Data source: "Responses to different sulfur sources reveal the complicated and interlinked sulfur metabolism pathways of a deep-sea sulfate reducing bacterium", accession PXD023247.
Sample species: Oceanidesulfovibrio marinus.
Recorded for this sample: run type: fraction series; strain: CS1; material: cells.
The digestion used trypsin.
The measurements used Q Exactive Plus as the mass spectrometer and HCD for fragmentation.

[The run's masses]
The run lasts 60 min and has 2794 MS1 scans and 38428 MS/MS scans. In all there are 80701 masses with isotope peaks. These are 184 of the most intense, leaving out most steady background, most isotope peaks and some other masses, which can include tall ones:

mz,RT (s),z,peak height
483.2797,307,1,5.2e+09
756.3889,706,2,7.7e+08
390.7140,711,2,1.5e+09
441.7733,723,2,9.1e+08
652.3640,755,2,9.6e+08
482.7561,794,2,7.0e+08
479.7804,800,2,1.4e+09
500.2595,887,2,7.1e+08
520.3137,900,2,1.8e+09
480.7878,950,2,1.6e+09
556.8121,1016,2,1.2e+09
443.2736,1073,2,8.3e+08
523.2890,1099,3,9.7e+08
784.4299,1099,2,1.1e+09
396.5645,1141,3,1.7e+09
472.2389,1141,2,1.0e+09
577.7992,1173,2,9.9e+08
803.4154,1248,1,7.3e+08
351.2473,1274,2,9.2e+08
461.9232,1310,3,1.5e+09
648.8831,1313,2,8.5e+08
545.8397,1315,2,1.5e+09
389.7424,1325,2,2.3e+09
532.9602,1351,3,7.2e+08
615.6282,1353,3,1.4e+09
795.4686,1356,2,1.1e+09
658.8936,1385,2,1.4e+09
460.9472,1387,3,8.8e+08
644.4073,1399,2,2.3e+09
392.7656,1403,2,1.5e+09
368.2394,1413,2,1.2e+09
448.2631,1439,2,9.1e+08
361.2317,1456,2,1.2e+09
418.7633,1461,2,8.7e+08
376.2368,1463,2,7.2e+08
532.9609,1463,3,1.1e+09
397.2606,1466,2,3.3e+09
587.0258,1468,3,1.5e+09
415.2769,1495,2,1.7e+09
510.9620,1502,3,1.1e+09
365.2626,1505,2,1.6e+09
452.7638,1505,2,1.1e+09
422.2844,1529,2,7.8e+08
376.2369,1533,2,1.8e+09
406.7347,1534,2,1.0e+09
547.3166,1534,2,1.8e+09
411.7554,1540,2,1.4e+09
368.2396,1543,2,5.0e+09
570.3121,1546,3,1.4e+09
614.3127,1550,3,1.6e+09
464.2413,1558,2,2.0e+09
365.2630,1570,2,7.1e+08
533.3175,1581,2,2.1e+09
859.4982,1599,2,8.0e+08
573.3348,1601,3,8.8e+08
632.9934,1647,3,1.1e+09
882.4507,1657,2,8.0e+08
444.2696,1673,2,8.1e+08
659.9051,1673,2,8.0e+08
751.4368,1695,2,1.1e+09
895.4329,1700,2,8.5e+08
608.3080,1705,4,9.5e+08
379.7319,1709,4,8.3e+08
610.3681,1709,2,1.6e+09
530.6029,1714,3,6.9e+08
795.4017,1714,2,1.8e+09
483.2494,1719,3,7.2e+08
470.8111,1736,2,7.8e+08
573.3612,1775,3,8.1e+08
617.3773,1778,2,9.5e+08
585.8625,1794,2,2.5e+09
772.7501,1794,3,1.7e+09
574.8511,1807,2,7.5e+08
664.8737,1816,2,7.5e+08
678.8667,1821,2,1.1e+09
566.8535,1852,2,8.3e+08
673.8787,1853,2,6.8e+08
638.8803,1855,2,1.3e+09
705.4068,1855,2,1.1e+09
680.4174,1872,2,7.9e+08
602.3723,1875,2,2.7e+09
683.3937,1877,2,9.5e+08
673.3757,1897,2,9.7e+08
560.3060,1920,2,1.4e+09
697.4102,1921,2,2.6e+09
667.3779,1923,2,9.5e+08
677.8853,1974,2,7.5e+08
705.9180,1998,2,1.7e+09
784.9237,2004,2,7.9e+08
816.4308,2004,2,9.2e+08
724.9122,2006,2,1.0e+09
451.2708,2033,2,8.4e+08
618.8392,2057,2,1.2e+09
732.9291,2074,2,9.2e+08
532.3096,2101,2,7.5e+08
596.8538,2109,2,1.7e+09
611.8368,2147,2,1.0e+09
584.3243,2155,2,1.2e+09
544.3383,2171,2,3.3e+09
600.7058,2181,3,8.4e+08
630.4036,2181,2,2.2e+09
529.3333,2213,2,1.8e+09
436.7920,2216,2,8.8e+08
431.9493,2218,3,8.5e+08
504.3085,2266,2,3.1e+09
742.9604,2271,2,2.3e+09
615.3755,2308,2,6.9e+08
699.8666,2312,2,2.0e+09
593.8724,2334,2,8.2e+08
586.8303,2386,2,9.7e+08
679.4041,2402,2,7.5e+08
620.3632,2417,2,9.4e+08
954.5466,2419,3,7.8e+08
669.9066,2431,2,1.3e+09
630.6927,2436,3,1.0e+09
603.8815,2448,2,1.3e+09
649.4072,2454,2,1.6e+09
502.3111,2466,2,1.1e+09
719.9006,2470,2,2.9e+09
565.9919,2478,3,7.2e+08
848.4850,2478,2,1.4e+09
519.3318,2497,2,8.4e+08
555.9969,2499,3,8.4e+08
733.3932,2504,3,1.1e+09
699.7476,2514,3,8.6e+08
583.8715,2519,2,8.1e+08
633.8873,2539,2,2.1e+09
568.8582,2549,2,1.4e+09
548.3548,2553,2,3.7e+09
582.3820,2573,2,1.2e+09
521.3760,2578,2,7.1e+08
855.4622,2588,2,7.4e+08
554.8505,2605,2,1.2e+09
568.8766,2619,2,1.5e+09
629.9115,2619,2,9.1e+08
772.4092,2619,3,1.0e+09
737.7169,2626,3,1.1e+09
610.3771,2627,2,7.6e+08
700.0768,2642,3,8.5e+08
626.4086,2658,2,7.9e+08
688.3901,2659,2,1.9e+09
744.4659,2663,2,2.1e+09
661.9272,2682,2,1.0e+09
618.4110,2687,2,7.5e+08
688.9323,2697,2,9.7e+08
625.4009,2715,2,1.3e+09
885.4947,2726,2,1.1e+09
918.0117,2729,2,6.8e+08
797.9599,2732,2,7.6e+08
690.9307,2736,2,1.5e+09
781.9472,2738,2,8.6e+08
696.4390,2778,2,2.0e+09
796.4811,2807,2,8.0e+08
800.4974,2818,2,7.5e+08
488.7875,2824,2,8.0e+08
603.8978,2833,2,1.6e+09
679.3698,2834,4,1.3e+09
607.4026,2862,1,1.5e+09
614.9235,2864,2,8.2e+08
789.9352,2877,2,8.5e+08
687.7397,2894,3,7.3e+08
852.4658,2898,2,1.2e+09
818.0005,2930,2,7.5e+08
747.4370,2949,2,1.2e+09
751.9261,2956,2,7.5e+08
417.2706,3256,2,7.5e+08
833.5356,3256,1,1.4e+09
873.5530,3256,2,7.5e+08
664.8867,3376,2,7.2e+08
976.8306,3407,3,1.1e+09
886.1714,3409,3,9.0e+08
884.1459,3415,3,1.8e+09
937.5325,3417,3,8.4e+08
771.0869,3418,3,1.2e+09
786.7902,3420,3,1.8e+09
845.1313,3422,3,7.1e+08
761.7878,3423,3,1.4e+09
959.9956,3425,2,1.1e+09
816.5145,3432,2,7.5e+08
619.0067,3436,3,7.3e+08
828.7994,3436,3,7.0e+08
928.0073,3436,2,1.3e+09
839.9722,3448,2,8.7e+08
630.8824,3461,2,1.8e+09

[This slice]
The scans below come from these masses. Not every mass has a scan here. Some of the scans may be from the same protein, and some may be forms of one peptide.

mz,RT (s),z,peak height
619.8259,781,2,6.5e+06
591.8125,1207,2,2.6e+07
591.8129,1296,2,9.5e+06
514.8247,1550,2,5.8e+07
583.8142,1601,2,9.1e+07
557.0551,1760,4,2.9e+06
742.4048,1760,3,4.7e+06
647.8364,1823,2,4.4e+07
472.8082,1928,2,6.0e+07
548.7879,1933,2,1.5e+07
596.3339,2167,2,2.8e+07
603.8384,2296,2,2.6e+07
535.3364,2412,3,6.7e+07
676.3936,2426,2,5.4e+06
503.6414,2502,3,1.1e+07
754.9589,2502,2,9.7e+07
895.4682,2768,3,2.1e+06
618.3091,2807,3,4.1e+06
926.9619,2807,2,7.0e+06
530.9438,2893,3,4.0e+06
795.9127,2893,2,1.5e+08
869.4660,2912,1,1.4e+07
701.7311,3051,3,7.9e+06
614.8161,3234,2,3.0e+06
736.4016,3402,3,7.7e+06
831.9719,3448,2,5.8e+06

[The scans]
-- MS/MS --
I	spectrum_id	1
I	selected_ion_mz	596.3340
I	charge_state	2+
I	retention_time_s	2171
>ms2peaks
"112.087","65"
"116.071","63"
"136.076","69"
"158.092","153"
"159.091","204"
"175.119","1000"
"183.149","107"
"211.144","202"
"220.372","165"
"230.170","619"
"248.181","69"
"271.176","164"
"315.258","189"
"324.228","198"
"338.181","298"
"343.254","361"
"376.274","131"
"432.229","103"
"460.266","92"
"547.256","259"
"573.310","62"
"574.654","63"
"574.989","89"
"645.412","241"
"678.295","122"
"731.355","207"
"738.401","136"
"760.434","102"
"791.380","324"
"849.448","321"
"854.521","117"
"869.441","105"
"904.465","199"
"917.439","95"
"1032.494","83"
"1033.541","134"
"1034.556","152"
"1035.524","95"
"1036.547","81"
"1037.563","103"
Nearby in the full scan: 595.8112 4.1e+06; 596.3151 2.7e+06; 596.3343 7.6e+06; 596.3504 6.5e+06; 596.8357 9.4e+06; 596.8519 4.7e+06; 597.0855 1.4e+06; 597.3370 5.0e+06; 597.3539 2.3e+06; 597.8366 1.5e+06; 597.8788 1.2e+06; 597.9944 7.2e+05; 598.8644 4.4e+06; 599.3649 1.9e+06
Putative IDs:
1. [TMT6plex]-SDDMLIIR | 0.99
From: Phenylacetate-coenzyme A ligase (E8L03_02535, A0ABX6NE47)
Fragment assignments:
immonium R-NH3	112.087
y1-NH3+	158.092
y1+	175.119
whole tag	230.170
y2-NH3+	271.176
b2+	432.229
b3+	547.256
y5+	645.412
b4+	678.295
y6+	760.434
b5+	791.380
b6+	904.465

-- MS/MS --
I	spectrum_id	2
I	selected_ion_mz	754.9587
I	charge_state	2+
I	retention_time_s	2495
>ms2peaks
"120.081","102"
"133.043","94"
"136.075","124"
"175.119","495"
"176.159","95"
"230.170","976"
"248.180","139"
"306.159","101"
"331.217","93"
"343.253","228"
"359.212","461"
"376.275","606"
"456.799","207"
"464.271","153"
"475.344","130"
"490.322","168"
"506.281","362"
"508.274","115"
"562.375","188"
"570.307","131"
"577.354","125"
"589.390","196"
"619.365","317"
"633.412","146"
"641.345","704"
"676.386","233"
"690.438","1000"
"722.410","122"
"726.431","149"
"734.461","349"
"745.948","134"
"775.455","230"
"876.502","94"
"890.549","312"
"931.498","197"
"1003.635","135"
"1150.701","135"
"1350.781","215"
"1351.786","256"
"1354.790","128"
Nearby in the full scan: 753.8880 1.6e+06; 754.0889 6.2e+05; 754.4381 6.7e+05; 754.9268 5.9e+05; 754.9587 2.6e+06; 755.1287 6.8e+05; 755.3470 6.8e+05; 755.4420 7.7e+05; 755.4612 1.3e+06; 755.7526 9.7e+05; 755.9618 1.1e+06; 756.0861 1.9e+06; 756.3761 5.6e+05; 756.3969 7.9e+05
Putative IDs:
1. [TMT6plex]-EFLGVTASVK[TMT6plex] | 0.99
From: Phenylacetate-coenzyme A ligase (E8L03_02535, A0ABX6NE47)
Fragment assignments:
immonium F	120.081
whole tag	230.170
a1+	331.217
b1+	359.212
y1+	376.275
y2+	475.344
b2+	506.281
y3+	562.375
b3+	619.365
y4+	633.412
b4+	676.386
y5+	734.461
precursor-H2O++	745.948
b5+	775.455
b6+	876.502
y7+	890.549
y8+	1003.635
y9+	1150.701

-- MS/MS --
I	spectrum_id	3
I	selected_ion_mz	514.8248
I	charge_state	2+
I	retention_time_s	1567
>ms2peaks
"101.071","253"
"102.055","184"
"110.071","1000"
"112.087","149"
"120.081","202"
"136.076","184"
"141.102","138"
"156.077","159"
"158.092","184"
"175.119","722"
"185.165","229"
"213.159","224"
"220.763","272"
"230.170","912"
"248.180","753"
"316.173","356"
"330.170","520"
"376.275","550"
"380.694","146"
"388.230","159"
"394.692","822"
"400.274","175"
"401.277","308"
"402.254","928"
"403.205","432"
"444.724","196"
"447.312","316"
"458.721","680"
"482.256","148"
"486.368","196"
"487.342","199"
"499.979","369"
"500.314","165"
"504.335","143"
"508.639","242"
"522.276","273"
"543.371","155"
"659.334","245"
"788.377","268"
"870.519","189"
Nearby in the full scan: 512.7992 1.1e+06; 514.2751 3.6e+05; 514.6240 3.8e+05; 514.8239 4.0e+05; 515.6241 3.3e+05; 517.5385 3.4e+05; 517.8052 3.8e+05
Putative IDs:
1. [TMT6plex]-AIAQALGR | 0.60
2. other | 0.40
From: endopeptidase La (E8L03_15900, A0ABX6NI45), if the peptide is right
Fragment assignments:
immonium Q	101.071
immonium R-NH3	112.087
y1-NH3+	158.092
y1+	175.119
whole tag	230.170

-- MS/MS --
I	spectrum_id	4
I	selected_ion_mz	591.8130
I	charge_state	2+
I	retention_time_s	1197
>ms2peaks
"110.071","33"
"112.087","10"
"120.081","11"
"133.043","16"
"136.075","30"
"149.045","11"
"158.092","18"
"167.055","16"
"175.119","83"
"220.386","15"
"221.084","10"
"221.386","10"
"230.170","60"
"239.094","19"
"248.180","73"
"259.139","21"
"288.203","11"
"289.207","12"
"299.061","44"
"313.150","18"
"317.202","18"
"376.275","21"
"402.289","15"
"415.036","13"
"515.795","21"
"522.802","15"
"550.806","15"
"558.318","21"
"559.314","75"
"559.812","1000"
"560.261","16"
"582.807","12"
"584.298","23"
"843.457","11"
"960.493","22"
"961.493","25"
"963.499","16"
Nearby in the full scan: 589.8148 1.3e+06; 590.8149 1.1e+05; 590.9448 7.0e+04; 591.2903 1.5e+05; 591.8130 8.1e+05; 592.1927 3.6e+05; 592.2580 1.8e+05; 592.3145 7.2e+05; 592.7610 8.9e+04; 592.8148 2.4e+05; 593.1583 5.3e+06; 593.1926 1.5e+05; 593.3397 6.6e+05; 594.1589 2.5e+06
Putative IDs:
1. [TMT6plex]-SLM[Oxidation]MAGATR | 0.50
2. [TMT6plex]-SLMM[Oxidation]AGATR | 0.40
The site of the modification is ambiguous.
From: Phenylacetate-coenzyme A ligase (E8L03_02535, A0ABX6NE47)
Fragment assignments (top candidate):
immonium R-NH3	112.087
y1-NH3+	158.092
y1+	175.119
whole tag	230.170
y2-NH3+	259.139
a1+	289.207
b1+	317.202
a2+	402.289
b3-H2O+	559.314
precursor-CH4SO++	559.812
precursor-H2O++	582.807
b7-CH4SO+	843.457

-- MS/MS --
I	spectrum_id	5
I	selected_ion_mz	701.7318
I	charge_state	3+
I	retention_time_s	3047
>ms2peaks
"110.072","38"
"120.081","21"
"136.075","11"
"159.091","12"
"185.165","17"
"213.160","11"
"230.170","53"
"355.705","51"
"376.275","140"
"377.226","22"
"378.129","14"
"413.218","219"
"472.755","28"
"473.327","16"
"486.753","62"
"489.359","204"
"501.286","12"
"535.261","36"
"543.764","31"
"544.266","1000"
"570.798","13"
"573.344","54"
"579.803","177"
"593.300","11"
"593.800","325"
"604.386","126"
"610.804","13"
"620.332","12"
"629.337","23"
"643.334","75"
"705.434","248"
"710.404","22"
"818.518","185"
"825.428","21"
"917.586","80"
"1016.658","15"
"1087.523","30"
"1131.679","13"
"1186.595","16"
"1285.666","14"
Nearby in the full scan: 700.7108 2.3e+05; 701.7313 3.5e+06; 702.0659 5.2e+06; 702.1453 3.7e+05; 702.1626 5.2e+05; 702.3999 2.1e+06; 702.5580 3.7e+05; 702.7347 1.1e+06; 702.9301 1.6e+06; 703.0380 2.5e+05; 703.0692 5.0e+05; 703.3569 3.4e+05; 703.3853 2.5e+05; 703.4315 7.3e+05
Putative IDs:
1. [TMT6plex]-LTEHDFDVVITDLK[TMT6plex] | 0.99
From: endopeptidase La (E8L03_15900, A0ABX6NI45)
Fragment assignments:
immonium H	110.072
immonium F	120.081
int. VI-CO	185.165
int. VI	213.160
whole tag	230.170
b4++	355.705
y1+	376.275
int. DFD	378.129
b5++	413.218
b6++	486.753
y2+	489.359
b7-H2O++	535.261
b7++	544.266
b3+	573.344
b8++	593.800
y3+	604.386
b9++	643.334
y4+	705.434
b4+	710.404
y5+	818.518
b5+	825.428
y6+	917.586
y7+	1016.658
b7+	1087.523
y8+	1131.679
b8+	1186.595
b9+	1285.666

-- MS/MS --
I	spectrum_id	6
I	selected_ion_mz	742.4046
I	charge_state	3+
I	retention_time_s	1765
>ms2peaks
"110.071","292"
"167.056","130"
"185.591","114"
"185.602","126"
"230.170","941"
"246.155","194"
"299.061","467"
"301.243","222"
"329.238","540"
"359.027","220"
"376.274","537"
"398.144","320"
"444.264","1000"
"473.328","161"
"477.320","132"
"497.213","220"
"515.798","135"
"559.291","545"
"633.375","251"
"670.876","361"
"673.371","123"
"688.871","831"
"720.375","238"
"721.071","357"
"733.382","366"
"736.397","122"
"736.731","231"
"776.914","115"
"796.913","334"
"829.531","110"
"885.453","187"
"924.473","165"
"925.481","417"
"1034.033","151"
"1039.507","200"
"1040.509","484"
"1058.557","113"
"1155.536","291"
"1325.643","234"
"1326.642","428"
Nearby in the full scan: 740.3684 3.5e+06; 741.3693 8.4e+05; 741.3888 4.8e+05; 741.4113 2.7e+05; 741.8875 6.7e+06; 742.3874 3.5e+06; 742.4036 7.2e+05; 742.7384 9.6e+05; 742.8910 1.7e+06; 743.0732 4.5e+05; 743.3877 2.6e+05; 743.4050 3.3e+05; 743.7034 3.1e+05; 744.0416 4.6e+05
Putative IDs:
1. [TMT6plex]-AETVLDAEHHGLTM[Oxidation]VK[TMT6plex] | 0.60
2. other | 0.40
From: endopeptidase La (E8L03_15900, A0ABX6NI45), if the peptide is right
Fragment assignments:
immonium H	110.071
whole tag	230.170
y1+	376.274
y7++	515.798
precursor-CH4SO+++	721.071
y11-NH3++	733.382
precursor-H2O+++	736.397
precursor-NH3+++	736.731
y6-CH4SO+	829.531
b15++	925.481
b8+	1058.557

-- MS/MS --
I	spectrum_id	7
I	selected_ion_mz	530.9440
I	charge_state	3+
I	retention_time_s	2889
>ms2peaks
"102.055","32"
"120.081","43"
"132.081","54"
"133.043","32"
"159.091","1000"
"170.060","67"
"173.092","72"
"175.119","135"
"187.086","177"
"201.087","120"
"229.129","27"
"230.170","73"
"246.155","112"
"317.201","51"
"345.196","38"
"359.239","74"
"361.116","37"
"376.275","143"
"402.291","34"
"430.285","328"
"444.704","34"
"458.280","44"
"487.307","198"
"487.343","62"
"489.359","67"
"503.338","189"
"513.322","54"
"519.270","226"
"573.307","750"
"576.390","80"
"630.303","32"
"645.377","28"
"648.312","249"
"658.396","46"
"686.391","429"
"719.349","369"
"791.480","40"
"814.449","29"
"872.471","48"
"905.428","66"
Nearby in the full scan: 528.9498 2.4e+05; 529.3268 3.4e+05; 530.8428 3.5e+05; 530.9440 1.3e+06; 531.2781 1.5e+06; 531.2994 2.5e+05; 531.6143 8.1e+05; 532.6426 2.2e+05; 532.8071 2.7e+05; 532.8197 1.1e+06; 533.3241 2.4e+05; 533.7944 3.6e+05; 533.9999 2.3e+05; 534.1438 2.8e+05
Putative IDs:
1. [TMT6plex]-DLDIWAEC[Carbamidomethyl]IAR | 0.99
From: Phenylacetate-coenzyme A ligase (E8L03_02535, A0ABX6NE47)
Fragment assignments:
immonium E	102.055
immonium C(cam)	133.043
immonium W	159.091
int. AE-CO	173.092
y1+	175.119
int. AE	201.087
y2-NH3+	229.129
whole tag	230.170
y2+	246.155
a1+	317.201
b1+	345.196
y3+	359.239
int. AEC[Carbamidomethyl]	361.116
a2+	430.285
y7-NH3++	444.704
b2+	458.280
y4+	519.270
b3+	573.307
y5-H2O+	630.303
y5+	648.312
a4+	658.396
b4+	686.391
y6+	719.349
b5+	872.471
y7+	905.428

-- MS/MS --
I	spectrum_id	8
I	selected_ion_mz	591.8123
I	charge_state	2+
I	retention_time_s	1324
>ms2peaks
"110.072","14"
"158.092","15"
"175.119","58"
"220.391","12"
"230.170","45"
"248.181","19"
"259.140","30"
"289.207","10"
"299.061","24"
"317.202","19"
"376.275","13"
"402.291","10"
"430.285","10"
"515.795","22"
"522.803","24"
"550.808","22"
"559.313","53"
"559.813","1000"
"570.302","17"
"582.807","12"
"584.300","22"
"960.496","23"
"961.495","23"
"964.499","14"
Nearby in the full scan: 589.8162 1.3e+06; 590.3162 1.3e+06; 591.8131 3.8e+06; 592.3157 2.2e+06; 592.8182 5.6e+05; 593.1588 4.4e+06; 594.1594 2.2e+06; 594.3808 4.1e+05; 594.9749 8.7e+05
Putative IDs:
1. [TMT6plex]-SLM[Oxidation]MAGATR | 0.50
2. [TMT6plex]-SLMM[Oxidation]AGATR | 0.40
The site of the modification is ambiguous.
From: Phenylacetate-coenzyme A ligase (E8L03_02535, A0ABX6NE47)
Fragment assignments (top candidate):
y1-NH3+	158.092
y1+	175.119
whole tag	230.170
y2-NH3+	259.140
a1+	289.207
b1+	317.202
a2+	402.291
b2+	430.285
b3-H2O+	559.313
precursor-CH4SO++	559.813
precursor-H2O++	582.807

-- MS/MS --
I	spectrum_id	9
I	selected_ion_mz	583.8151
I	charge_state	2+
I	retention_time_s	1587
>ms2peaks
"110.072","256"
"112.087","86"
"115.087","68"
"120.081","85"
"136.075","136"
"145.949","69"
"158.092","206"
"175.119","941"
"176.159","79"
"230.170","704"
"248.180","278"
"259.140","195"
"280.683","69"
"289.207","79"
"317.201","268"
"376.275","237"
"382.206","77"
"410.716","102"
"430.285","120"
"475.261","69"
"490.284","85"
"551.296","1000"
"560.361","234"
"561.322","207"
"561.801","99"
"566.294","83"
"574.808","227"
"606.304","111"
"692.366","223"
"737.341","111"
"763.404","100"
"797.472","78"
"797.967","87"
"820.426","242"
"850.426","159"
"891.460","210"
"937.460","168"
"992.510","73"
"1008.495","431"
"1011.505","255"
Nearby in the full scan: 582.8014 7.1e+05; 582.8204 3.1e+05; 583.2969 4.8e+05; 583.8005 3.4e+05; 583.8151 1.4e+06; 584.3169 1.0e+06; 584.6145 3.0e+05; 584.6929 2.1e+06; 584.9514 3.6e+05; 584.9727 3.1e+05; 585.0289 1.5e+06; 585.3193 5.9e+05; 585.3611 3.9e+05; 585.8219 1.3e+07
Putative IDs:
1. [TMT6plex]-SLMMAGATR | 0.99
From: Phenylacetate-coenzyme A ligase (E8L03_02535, A0ABX6NE47)
Fragment assignments:
immonium R-NH3	112.087
y1-NH3+	158.092
y1+	175.119
whole tag	230.170
y2-NH3+	259.140
a1+	289.207
b1+	317.201
b2+	430.285
y5+	475.261
b3+	561.322
precursor-H2O++	574.808
y6+	606.304
b4+	692.366
y7+	737.341
b5+	763.404
b6+	820.426
y8+	850.426
b7+	891.460
b8+	992.510

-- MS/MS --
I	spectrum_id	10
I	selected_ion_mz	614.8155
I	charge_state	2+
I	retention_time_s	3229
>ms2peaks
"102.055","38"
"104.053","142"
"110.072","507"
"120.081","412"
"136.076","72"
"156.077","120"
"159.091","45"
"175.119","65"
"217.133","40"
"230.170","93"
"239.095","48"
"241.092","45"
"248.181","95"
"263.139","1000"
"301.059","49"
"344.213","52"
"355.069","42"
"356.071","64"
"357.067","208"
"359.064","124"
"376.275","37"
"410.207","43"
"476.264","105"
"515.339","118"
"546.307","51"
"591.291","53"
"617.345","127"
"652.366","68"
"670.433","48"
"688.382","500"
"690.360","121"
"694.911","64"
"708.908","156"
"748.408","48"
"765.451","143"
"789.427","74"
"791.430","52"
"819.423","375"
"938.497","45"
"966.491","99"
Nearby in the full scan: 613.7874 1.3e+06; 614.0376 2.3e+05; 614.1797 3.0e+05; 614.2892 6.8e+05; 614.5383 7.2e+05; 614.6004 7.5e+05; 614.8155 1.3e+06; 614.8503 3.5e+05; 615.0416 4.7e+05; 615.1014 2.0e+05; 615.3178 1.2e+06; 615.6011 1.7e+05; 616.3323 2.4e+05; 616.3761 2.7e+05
Putative IDs:
1. [TMT6plex]-AASSAAMFPF | 0.98
From: LysR family transcriptional regulator (E8L03_15795, A0ABX6NKS6)
Fragment assignments:
immonium M	104.053
immonium F	120.081
whole tag	230.170
y2+	263.139
y3+	410.207
b4+	546.307
b5+	617.345
b6+	688.382
a7+	791.430
b7+	819.423
a8+	938.497
b8+	966.491

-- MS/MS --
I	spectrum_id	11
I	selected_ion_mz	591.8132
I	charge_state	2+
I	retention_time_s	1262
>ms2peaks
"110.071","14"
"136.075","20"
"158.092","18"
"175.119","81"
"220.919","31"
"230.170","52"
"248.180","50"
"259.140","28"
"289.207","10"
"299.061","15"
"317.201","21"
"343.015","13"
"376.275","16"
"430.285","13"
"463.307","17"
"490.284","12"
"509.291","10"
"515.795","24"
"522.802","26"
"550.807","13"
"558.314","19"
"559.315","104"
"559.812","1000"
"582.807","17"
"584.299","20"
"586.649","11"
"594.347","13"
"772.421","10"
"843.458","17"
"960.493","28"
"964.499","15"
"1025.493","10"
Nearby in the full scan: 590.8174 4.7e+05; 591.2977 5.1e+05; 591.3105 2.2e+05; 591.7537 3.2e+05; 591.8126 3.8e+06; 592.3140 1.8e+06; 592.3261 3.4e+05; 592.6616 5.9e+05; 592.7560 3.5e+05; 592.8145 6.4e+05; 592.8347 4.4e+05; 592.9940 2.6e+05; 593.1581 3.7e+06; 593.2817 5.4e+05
Compared with scan 9, the neutral mass is about 16.00 Da heavier. Shared peaks include that scan's b1+, b2+ and y1+.
Putative IDs:
1. [TMT6plex]-SLM[Oxidation]MAGATR | 0.50
2. [TMT6plex]-SLMM[Oxidation]AGATR | 0.40
The site of the modification is ambiguous.
From: Phenylacetate-coenzyme A ligase (E8L03_02535, A0ABX6NE47)
Fragment assignments (top candidate):
y1-NH3+	158.092
y1+	175.119
whole tag	230.170
y2-NH3+	259.140
a1+	289.207
b1+	317.201
b2+	430.285
b3-H2O+	559.315
precursor-CH4SO++	559.812
precursor-H2O++	582.807
b6-CH4SO+	772.421
b7-CH4SO+	843.458

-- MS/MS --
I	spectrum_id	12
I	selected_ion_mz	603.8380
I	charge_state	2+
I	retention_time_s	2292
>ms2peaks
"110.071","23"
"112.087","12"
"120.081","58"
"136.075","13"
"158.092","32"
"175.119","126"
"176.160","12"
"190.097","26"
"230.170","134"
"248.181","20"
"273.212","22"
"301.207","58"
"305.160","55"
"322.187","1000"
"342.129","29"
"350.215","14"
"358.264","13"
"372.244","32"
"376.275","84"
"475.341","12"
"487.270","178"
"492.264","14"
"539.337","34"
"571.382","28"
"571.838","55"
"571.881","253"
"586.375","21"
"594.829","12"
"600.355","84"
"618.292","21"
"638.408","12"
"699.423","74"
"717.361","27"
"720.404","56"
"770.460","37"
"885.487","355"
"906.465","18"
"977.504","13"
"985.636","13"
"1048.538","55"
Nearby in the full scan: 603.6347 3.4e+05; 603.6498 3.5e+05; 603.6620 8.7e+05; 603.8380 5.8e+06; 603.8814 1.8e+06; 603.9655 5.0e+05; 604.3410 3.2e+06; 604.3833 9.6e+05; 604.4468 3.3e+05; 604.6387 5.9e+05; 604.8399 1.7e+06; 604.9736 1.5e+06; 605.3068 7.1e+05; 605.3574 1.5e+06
Putative IDs:
1. [TMT6plex]-AADLVADFR | 0.99
From: LysR family transcriptional regulator (E8L03_15795, A0ABX6NKS6)
Fragment assignments:
immonium R-NH3	112.087
immonium F	120.081
y1-NH3+	158.092
y1+	175.119
whole tag	230.170
a1+	273.212
b1+	301.207
y2-NH3+	305.160
y2+	322.187
b2+	372.244
b3+	487.270
precursor-H2O++	594.829
b4+	600.355
b5+	699.423
y6+	720.404
b6+	770.460
b7+	885.487
y8+	906.465

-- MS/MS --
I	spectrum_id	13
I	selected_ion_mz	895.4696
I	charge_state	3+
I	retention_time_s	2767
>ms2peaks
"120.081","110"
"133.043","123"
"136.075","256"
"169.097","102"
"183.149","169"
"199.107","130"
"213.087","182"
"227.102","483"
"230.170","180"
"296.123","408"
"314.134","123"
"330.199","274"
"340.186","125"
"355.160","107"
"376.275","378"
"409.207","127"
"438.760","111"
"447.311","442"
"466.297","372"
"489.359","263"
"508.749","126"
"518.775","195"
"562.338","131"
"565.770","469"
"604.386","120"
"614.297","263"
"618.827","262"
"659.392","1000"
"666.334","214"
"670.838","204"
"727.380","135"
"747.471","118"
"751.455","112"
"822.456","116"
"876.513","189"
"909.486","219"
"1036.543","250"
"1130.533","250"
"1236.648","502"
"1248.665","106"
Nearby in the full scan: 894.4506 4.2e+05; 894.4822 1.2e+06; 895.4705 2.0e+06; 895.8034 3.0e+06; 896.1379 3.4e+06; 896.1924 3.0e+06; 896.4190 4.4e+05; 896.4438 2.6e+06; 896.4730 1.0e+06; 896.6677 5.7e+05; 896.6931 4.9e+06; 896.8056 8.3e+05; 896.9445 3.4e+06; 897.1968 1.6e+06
Putative IDs:
1. [TMT6plex]-HVPAIEC[Carbamidomethyl]PESVPAGEMFDIK[TMT6plex] | 0.40
2. other | 0.60
Fragment assignments:
immonium F	120.081
immonium C(cam)	133.043
whole tag	230.170
int. PES-H2O	296.123
int. PES	314.134
int. PAGE	355.160
y1+	376.275
b6++	438.760
b2+	466.297
y2+	489.359
b7++	518.775
y3+	604.386
y9++	618.827
b10-H2O++	666.334
b5+	747.471
y4+	751.455
b6+	876.513
b7+	1036.543
y9+	1236.648

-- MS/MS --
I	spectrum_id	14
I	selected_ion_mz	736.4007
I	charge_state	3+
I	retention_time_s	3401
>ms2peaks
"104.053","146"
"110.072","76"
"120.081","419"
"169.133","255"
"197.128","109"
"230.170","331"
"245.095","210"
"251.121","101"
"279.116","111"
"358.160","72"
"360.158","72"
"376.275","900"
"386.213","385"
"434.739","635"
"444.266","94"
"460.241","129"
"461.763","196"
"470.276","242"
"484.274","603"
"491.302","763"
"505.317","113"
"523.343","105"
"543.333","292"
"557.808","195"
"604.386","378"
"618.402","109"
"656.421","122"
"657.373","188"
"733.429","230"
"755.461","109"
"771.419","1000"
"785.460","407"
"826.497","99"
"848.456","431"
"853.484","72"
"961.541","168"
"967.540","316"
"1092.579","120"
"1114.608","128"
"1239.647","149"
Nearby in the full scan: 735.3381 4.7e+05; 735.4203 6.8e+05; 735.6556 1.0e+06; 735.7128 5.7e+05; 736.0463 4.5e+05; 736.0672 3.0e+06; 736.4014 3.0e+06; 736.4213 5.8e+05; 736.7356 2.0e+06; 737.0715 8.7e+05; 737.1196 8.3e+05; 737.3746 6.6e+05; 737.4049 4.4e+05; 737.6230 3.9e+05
Putative IDs:
1. [TMT6plex]-VDVNNPVFMLDEIDK[TMT6plex] as its M+1 isotope | 0.99
From: endopeptidase La (E8L03_15900, A0ABX6NI45)
Fragment assignments:
immonium M	104.053
immonium F	120.081
int. PV-CO	169.133
int. PV	197.128
whole tag	230.170
int. FM-CO	251.121
int. FM	279.116
int. LDE	358.160
int. MLD	360.158
y1+	376.275
b2+	444.266
y2+	491.302
b3+	543.333
y3+	604.386
b4+	657.373
y4+	733.429
b5+	771.419
y5+	848.456
y6+	961.541
b7+	967.540
y7+	1092.579
b8+	1114.608
y8+	1239.647

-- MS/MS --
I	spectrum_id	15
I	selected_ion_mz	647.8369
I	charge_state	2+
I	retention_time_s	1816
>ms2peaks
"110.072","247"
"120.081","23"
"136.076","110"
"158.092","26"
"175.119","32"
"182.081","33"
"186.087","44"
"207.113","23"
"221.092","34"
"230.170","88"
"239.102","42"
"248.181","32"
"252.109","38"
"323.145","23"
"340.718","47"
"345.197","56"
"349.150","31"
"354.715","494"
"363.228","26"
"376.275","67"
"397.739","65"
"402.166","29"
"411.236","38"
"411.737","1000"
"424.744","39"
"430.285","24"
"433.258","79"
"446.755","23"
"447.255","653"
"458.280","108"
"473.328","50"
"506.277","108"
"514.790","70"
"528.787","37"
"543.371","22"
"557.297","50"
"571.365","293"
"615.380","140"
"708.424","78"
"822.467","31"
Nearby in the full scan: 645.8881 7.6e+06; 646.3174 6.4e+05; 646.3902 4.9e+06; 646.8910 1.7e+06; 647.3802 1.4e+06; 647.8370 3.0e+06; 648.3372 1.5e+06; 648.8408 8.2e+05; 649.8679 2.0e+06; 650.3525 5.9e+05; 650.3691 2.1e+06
Putative IDs:
1. [TMT6plex]-DIIHNAYGY | 0.99
From: Phenylacetate-coenzyme A ligase (E8L03_02535, A0ABX6NE47)
Fragment assignments:
immonium H	110.072
immonium Y	136.076
int. NA-CO	158.092
y1+	182.081
int. NA	186.087
y2-H2O+	221.092
whole tag	230.170
y2+	239.102
int. HN	252.109
int. HNA	323.145
b1+	345.197
int. NAY	349.150
b4++	354.715
y3+	402.166
b5++	411.737
a2+	430.285
b6++	447.255
b2+	458.280
b7++	528.787
a3+	543.371
b8++	557.297
b3+	571.365
b4+	708.424
b5+	822.467

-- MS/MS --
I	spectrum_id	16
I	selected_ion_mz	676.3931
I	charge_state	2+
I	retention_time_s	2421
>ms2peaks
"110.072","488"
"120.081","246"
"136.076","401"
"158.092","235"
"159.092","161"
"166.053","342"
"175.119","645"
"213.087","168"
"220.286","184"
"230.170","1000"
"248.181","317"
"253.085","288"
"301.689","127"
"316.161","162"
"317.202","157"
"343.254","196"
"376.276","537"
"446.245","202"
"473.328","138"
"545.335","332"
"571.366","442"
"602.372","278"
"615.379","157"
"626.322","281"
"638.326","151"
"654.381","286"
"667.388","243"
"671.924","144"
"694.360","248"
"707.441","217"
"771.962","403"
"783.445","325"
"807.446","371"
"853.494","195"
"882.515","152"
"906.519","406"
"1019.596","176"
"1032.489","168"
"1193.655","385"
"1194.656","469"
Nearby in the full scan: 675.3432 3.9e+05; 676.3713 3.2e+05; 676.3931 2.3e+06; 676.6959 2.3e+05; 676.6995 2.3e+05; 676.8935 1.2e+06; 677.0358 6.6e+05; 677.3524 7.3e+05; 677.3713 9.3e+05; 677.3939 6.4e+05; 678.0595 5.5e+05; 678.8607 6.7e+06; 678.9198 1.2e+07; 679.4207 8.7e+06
Putative IDs:
1. [TMT6plex]-SETFIVLTGR | 0.99
From: Cupin fold metalloprotein, WbuC family (DQK91_13730, A0A6P1ZEL5)
Fragment assignments:
immonium F	120.081
y1-NH3+	158.092
y1+	175.119
whole tag	230.170
y3-NH3+	316.161
b1+	317.202
b2+	446.245
precursor-H2O++	667.388
b4+	694.360
b5+	807.446
b6+	906.519
b7+	1019.596

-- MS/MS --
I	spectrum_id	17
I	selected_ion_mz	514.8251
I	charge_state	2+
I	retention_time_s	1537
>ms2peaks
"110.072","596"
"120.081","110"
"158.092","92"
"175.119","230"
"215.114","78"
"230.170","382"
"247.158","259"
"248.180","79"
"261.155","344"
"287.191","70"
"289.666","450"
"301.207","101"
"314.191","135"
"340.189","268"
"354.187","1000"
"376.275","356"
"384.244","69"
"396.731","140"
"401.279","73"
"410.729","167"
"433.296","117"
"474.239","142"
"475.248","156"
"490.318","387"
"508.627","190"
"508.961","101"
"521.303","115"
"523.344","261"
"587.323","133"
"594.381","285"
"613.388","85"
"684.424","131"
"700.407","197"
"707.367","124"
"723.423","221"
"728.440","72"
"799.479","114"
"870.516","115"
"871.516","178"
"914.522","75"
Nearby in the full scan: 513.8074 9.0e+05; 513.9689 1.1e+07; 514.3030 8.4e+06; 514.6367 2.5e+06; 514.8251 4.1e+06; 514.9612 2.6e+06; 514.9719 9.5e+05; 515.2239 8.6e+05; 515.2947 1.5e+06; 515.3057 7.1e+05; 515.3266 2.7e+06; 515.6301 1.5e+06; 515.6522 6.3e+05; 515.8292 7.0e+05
Putative IDs:
1. [TMT6plex]-AIAQALGR | 0.90
From: endopeptidase La (E8L03_15900, A0ABX6NI45)
Fragment assignments:
y1-NH3+	158.092
y1+	175.119
y2-NH3+	215.114
whole tag	230.170
b1+	301.207
b4+	613.388
b5+	684.424
y7+	728.440
Likely co-fragmented peptide: [TMT6plex]-EDLLVNHGGK[TMT6plex] [z=3] - y1+ 376.275, y2+ 433.296, b2+ 474.239, y3+ 490.318, b3+ 587.323, b4+ 700.407, b5+ 799.479

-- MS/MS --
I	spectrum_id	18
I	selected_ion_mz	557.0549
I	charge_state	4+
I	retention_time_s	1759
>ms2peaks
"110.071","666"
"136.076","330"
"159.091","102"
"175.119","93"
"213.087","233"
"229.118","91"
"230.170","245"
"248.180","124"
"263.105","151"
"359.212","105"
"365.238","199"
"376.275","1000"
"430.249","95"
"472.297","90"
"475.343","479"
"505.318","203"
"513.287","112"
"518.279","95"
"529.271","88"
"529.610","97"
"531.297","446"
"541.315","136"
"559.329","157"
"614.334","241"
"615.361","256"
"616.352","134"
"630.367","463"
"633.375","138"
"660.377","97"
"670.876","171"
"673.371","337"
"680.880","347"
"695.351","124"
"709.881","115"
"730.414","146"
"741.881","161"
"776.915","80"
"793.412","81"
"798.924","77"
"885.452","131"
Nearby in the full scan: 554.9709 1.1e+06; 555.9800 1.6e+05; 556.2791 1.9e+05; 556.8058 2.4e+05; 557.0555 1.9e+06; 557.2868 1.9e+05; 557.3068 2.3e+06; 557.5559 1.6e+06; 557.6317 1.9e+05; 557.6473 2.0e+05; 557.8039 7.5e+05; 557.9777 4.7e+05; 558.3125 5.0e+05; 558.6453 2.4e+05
Putative IDs:
1. [TMT6plex]-AETVLDAEHHGLTM[Oxidation]VK[TMT6plex] | 0.90
From: endopeptidase La (E8L03_15900, A0ABX6NI45)
Fragment assignments:
immonium H	110.071
int. LD	229.118
whole tag	230.170
y1+	376.275
b2+	430.249
y2+	475.343
b3-H2O+	513.287
b3+	531.297
b4+	630.367
b11++	695.351
y11-CH4SO++	709.881
y11++	741.881
b13-H2O++	793.412

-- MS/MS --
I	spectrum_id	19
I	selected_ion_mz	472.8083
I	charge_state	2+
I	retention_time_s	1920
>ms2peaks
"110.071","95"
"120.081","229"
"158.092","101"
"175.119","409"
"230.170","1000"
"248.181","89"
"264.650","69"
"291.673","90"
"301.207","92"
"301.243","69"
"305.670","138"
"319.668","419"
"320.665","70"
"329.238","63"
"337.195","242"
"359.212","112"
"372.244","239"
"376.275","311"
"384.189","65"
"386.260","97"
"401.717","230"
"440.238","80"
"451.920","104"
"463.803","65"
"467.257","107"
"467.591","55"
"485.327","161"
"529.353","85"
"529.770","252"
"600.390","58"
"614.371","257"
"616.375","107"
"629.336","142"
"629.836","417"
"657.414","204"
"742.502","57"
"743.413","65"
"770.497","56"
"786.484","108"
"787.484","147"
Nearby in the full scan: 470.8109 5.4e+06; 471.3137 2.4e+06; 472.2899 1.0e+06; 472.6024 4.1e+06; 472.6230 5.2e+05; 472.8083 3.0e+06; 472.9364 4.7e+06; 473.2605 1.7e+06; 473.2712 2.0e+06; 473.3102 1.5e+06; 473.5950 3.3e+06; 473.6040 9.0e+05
Putative IDs:
1. [TMT6plex]-VSLAGLR | 0.95
From: endopeptidase La (E8L03_15900, A0ABX6NI45)
Fragment assignments:
y1-NH3+	158.092
y1+	175.119
whole tag	230.170
a1+	301.243
b1+	329.238
precursor-H2O++	463.803
b3+	529.353
b4+	600.390
y6+	616.375
b5+	657.414
a6+	742.502
b6+	770.497

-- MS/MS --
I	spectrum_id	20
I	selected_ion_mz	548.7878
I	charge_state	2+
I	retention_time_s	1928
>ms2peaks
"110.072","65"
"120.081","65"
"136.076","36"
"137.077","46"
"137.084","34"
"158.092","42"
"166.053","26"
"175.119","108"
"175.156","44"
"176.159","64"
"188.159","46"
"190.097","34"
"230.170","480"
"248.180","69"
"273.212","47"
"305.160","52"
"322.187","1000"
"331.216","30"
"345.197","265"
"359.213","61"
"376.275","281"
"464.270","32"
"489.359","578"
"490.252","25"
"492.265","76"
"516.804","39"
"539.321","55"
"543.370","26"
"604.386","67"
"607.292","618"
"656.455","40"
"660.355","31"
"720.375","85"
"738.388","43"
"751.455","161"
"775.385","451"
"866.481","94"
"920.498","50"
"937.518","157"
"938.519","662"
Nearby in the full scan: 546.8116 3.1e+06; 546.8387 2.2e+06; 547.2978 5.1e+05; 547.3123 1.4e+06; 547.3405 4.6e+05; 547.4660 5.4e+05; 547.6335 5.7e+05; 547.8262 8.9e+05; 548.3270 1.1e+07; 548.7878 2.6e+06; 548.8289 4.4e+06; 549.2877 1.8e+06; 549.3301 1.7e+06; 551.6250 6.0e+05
Putative IDs:
1. [TMT6plex]-EMGIDFR | 0.95
From: Phenylacetate-coenzyme A ligase (E8L03_02535, A0ABX6NE47)
Fragment assignments:
immonium F	120.081
y1-NH3+	158.092
y1+	175.119
whole tag	230.170
y2-NH3+	305.160
y2+	322.187
a1+	331.216
b1+	359.213
b2+	490.252
b4+	660.355
b5+	775.385

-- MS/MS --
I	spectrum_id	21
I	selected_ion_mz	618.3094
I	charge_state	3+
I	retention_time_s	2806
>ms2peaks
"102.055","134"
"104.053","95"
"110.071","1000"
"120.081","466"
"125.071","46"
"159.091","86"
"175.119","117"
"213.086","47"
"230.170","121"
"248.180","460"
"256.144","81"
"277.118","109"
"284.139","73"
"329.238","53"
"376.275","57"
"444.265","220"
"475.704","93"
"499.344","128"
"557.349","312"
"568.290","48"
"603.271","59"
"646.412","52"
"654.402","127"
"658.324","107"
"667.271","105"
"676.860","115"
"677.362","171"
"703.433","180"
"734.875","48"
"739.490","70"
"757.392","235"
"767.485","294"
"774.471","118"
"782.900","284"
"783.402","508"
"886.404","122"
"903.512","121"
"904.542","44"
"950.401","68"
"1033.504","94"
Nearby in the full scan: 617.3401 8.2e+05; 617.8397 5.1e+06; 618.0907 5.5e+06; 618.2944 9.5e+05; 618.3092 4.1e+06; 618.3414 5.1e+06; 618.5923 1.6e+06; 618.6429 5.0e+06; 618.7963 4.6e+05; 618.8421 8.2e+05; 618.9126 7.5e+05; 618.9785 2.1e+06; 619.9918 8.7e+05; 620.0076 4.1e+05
Putative IDs:
1. [TMT6plex]-IGVFGAEPWTDEM[Oxidation]R | 0.99
From: Phenylacetate-coenzyme A ligase (E8L03_02535, A0ABX6NE47)
Fragment assignments:
immonium E	102.055
immonium M	104.053
immonium F	120.081
immonium W	159.091
y1+	175.119
whole tag	230.170
y7++	475.704
b3+	499.344
y5-CH4SO+	603.271
b4+	646.412
y5+	667.271
b5+	703.433
b6+	774.471
y7-CH4SO+	886.404
b7+	903.512
y7+	950.401

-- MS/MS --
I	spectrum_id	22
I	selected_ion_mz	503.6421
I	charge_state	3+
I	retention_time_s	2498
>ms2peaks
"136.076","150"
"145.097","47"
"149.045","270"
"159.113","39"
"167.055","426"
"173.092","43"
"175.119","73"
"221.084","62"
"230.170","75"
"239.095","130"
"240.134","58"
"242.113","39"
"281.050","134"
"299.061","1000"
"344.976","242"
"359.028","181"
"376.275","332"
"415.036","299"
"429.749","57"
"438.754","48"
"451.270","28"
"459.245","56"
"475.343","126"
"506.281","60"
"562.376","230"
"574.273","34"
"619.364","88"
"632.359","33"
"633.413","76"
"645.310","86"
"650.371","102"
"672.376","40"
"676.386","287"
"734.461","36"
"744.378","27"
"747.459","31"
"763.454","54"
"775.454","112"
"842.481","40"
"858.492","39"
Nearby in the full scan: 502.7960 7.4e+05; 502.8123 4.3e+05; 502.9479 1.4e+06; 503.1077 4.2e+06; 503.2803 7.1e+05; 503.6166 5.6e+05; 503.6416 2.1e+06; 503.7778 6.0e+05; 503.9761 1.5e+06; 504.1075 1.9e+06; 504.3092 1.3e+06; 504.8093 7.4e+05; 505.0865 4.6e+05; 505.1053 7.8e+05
The same neutral mass as scan 2, at another charge and at about the same time. The peaks in common include that scan's b3+, b4+, b5+, y1+, y2+, y3+, y4+ and y5+.
Putative IDs:
1. [TMT6plex]-EFLGVTASVK[TMT6plex] | 0.99
From: Phenylacetate-coenzyme A ligase (E8L03_02535, A0ABX6NE47)
Fragment assignments:
whole tag	230.170
y1+	376.275
y2+	475.343
b2+	506.281
y3+	562.376
b3+	619.364
y4+	633.413
b4+	676.386
y5+	734.461
a5+	747.459
b5+	775.454
b6-H2O+	858.492

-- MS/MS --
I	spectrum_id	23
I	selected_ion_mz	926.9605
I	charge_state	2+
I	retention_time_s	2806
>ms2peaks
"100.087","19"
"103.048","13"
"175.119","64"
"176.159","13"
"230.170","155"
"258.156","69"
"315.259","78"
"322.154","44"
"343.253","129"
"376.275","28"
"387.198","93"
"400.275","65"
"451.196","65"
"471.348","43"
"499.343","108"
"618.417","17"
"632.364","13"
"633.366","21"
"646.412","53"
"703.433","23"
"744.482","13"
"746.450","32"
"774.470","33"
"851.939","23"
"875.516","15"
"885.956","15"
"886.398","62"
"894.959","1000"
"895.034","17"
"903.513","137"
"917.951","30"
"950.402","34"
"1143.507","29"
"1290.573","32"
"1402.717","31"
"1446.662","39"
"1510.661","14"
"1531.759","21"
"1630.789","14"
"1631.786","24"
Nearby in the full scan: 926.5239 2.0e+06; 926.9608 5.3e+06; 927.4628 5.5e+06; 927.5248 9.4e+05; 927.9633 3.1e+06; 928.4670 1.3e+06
The same neutral mass as scan 21, in a different charge state and at about the same time. Recurring here: that scan's b3+, b4+, b5+, b6+, b7+, y1+ and y7+.
Putative IDs:
1. [TMT6plex]-IGVFGAEPWTDEM[Oxidation]R | 0.99
From: Phenylacetate-coenzyme A ligase (E8L03_02535, A0ABX6NE47)
Fragment assignments:
y1+	175.119
whole tag	230.170
y2-CH4SO+	258.156
a1+	315.259
y2+	322.154
b1+	343.253
y3-CH4SO+	387.198
b2+	400.275
y3+	451.196
a3+	471.348
b3+	499.343
a4+	618.417
b4+	646.412
b5+	703.433
b6+	774.470
a7+	875.516
y7-CH4SO+	886.398
precursor-CH4SO++	894.959
b7+	903.513
precursor-H2O++	917.951
y7+	950.402
y10-CH4SO+	1143.507
y11-CH4SO+	1290.573
b11+	1402.717
y13-CH4SO+	1446.662
y13+	1510.661
b12+	1531.759

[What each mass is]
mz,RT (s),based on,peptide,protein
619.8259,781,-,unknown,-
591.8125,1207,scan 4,[TMT6plex]-SLM[Oxidation]MAGATR (site uncertain),Phenylacetate-coenzyme A ligase (A0ABX6NE47)
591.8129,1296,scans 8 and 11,[TMT6plex]-SLM[Oxidation]MAGATR (site uncertain),Phenylacetate-coenzyme A ligase (A0ABX6NE47)
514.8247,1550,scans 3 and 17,[TMT6plex]-AIAQALGR,endopeptidase La (A0ABX6NI45)
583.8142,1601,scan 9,[TMT6plex]-SLMMAGATR,Phenylacetate-coenzyme A ligase (A0ABX6NE47)
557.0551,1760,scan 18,[TMT6plex]-AETVLDAEHHGLTM[Oxidation]VK[TMT6plex],endopeptidase La (A0ABX6NI45)
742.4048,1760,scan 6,[TMT6plex]-AETVLDAEHHGLTM[Oxidation]VK[TMT6plex] (uncertain),"endopeptidase La (A0ABX6NI45), if the peptide is right"
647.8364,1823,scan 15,[TMT6plex]-DIIHNAYGY,Phenylacetate-coenzyme A ligase (A0ABX6NE47)
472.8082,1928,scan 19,[TMT6plex]-VSLAGLR,endopeptidase La (A0ABX6NI45)
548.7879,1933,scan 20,[TMT6plex]-EMGIDFR,Phenylacetate-coenzyme A ligase (A0ABX6NE47)
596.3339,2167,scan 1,[TMT6plex]-SDDMLIIR,Phenylacetate-coenzyme A ligase (A0ABX6NE47)
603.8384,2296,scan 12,[TMT6plex]-AADLVADFR,LysR family transcriptional regulator (A0ABX6NKS6)
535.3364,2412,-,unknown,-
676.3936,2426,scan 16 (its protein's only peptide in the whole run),[TMT6plex]-SETFIVLTGR,"Cupin fold metalloprotein, WbuC family (A0A6P1ZEL5) (rests on one peptide)"
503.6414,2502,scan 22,[TMT6plex]-EFLGVTASVK[TMT6plex],Phenylacetate-coenzyme A ligase (A0ABX6NE47)
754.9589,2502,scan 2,[TMT6plex]-EFLGVTASVK[TMT6plex],Phenylacetate-coenzyme A ligase (A0ABX6NE47)
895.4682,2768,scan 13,[TMT6plex]-HVPAIEC[Carbamidomethyl]PESVPAGEMFDIK[TMT6plex] (only a guess),-
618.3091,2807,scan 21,[TMT6plex]-IGVFGAEPWTDEM[Oxidation]R,Phenylacetate-coenzyme A ligase (A0ABX6NE47)
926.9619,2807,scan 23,[TMT6plex]-IGVFGAEPWTDEM[Oxidation]R,Phenylacetate-coenzyme A ligase (A0ABX6NE47)
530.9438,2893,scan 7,[TMT6plex]-DLDIWAEC[Carbamidomethyl]IAR,Phenylacetate-coenzyme A ligase (A0ABX6NE47)
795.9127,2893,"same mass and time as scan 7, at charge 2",[TMT6plex]-DLDIWAEC[Carbamidomethyl]IAR,Phenylacetate-coenzyme A ligase (A0ABX6NE47)
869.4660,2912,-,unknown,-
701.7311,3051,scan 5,[TMT6plex]-LTEHDFDVVITDLK[TMT6plex],endopeptidase La (A0ABX6NI45)
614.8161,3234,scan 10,[TMT6plex]-AASSAAMFPF,LysR family transcriptional regulator (A0ABX6NKS6)
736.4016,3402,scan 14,[TMT6plex]-VDVNNPVFMLDEIDK[TMT6plex] as its M+1 isotope,endopeptidase La (A0ABX6NI45)
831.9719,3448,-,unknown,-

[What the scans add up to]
- Scans 1, 2, 4, 7, 8, 9, 11, 15, 20, 21, 22 and 23: 7 peptides of Phenylacetate-coenzyme A ligase (E8L03_02535, A0ABX6NE47). These scans cover residues 106-125, 127-135, 194-200, 206-219, 327-334 and 401-410 of its 433 residues.
- Scans 5, 14, 17, 18 and 19: 5 peptides of endopeptidase La (E8L03_15900, A0ABX6NI45). These scans cover residues 86-101, 156-169, 262-269, 274-280 and 307-321 of its 672 residues. Scans 3 and 6 may belong here too.
- Scans 10 and 12: 2 peptides of LysR family transcriptional regulator (E8L03_15795, A0ABX6NKS6). These scans cover residues 99-107 and 117-126 of its 133 residues.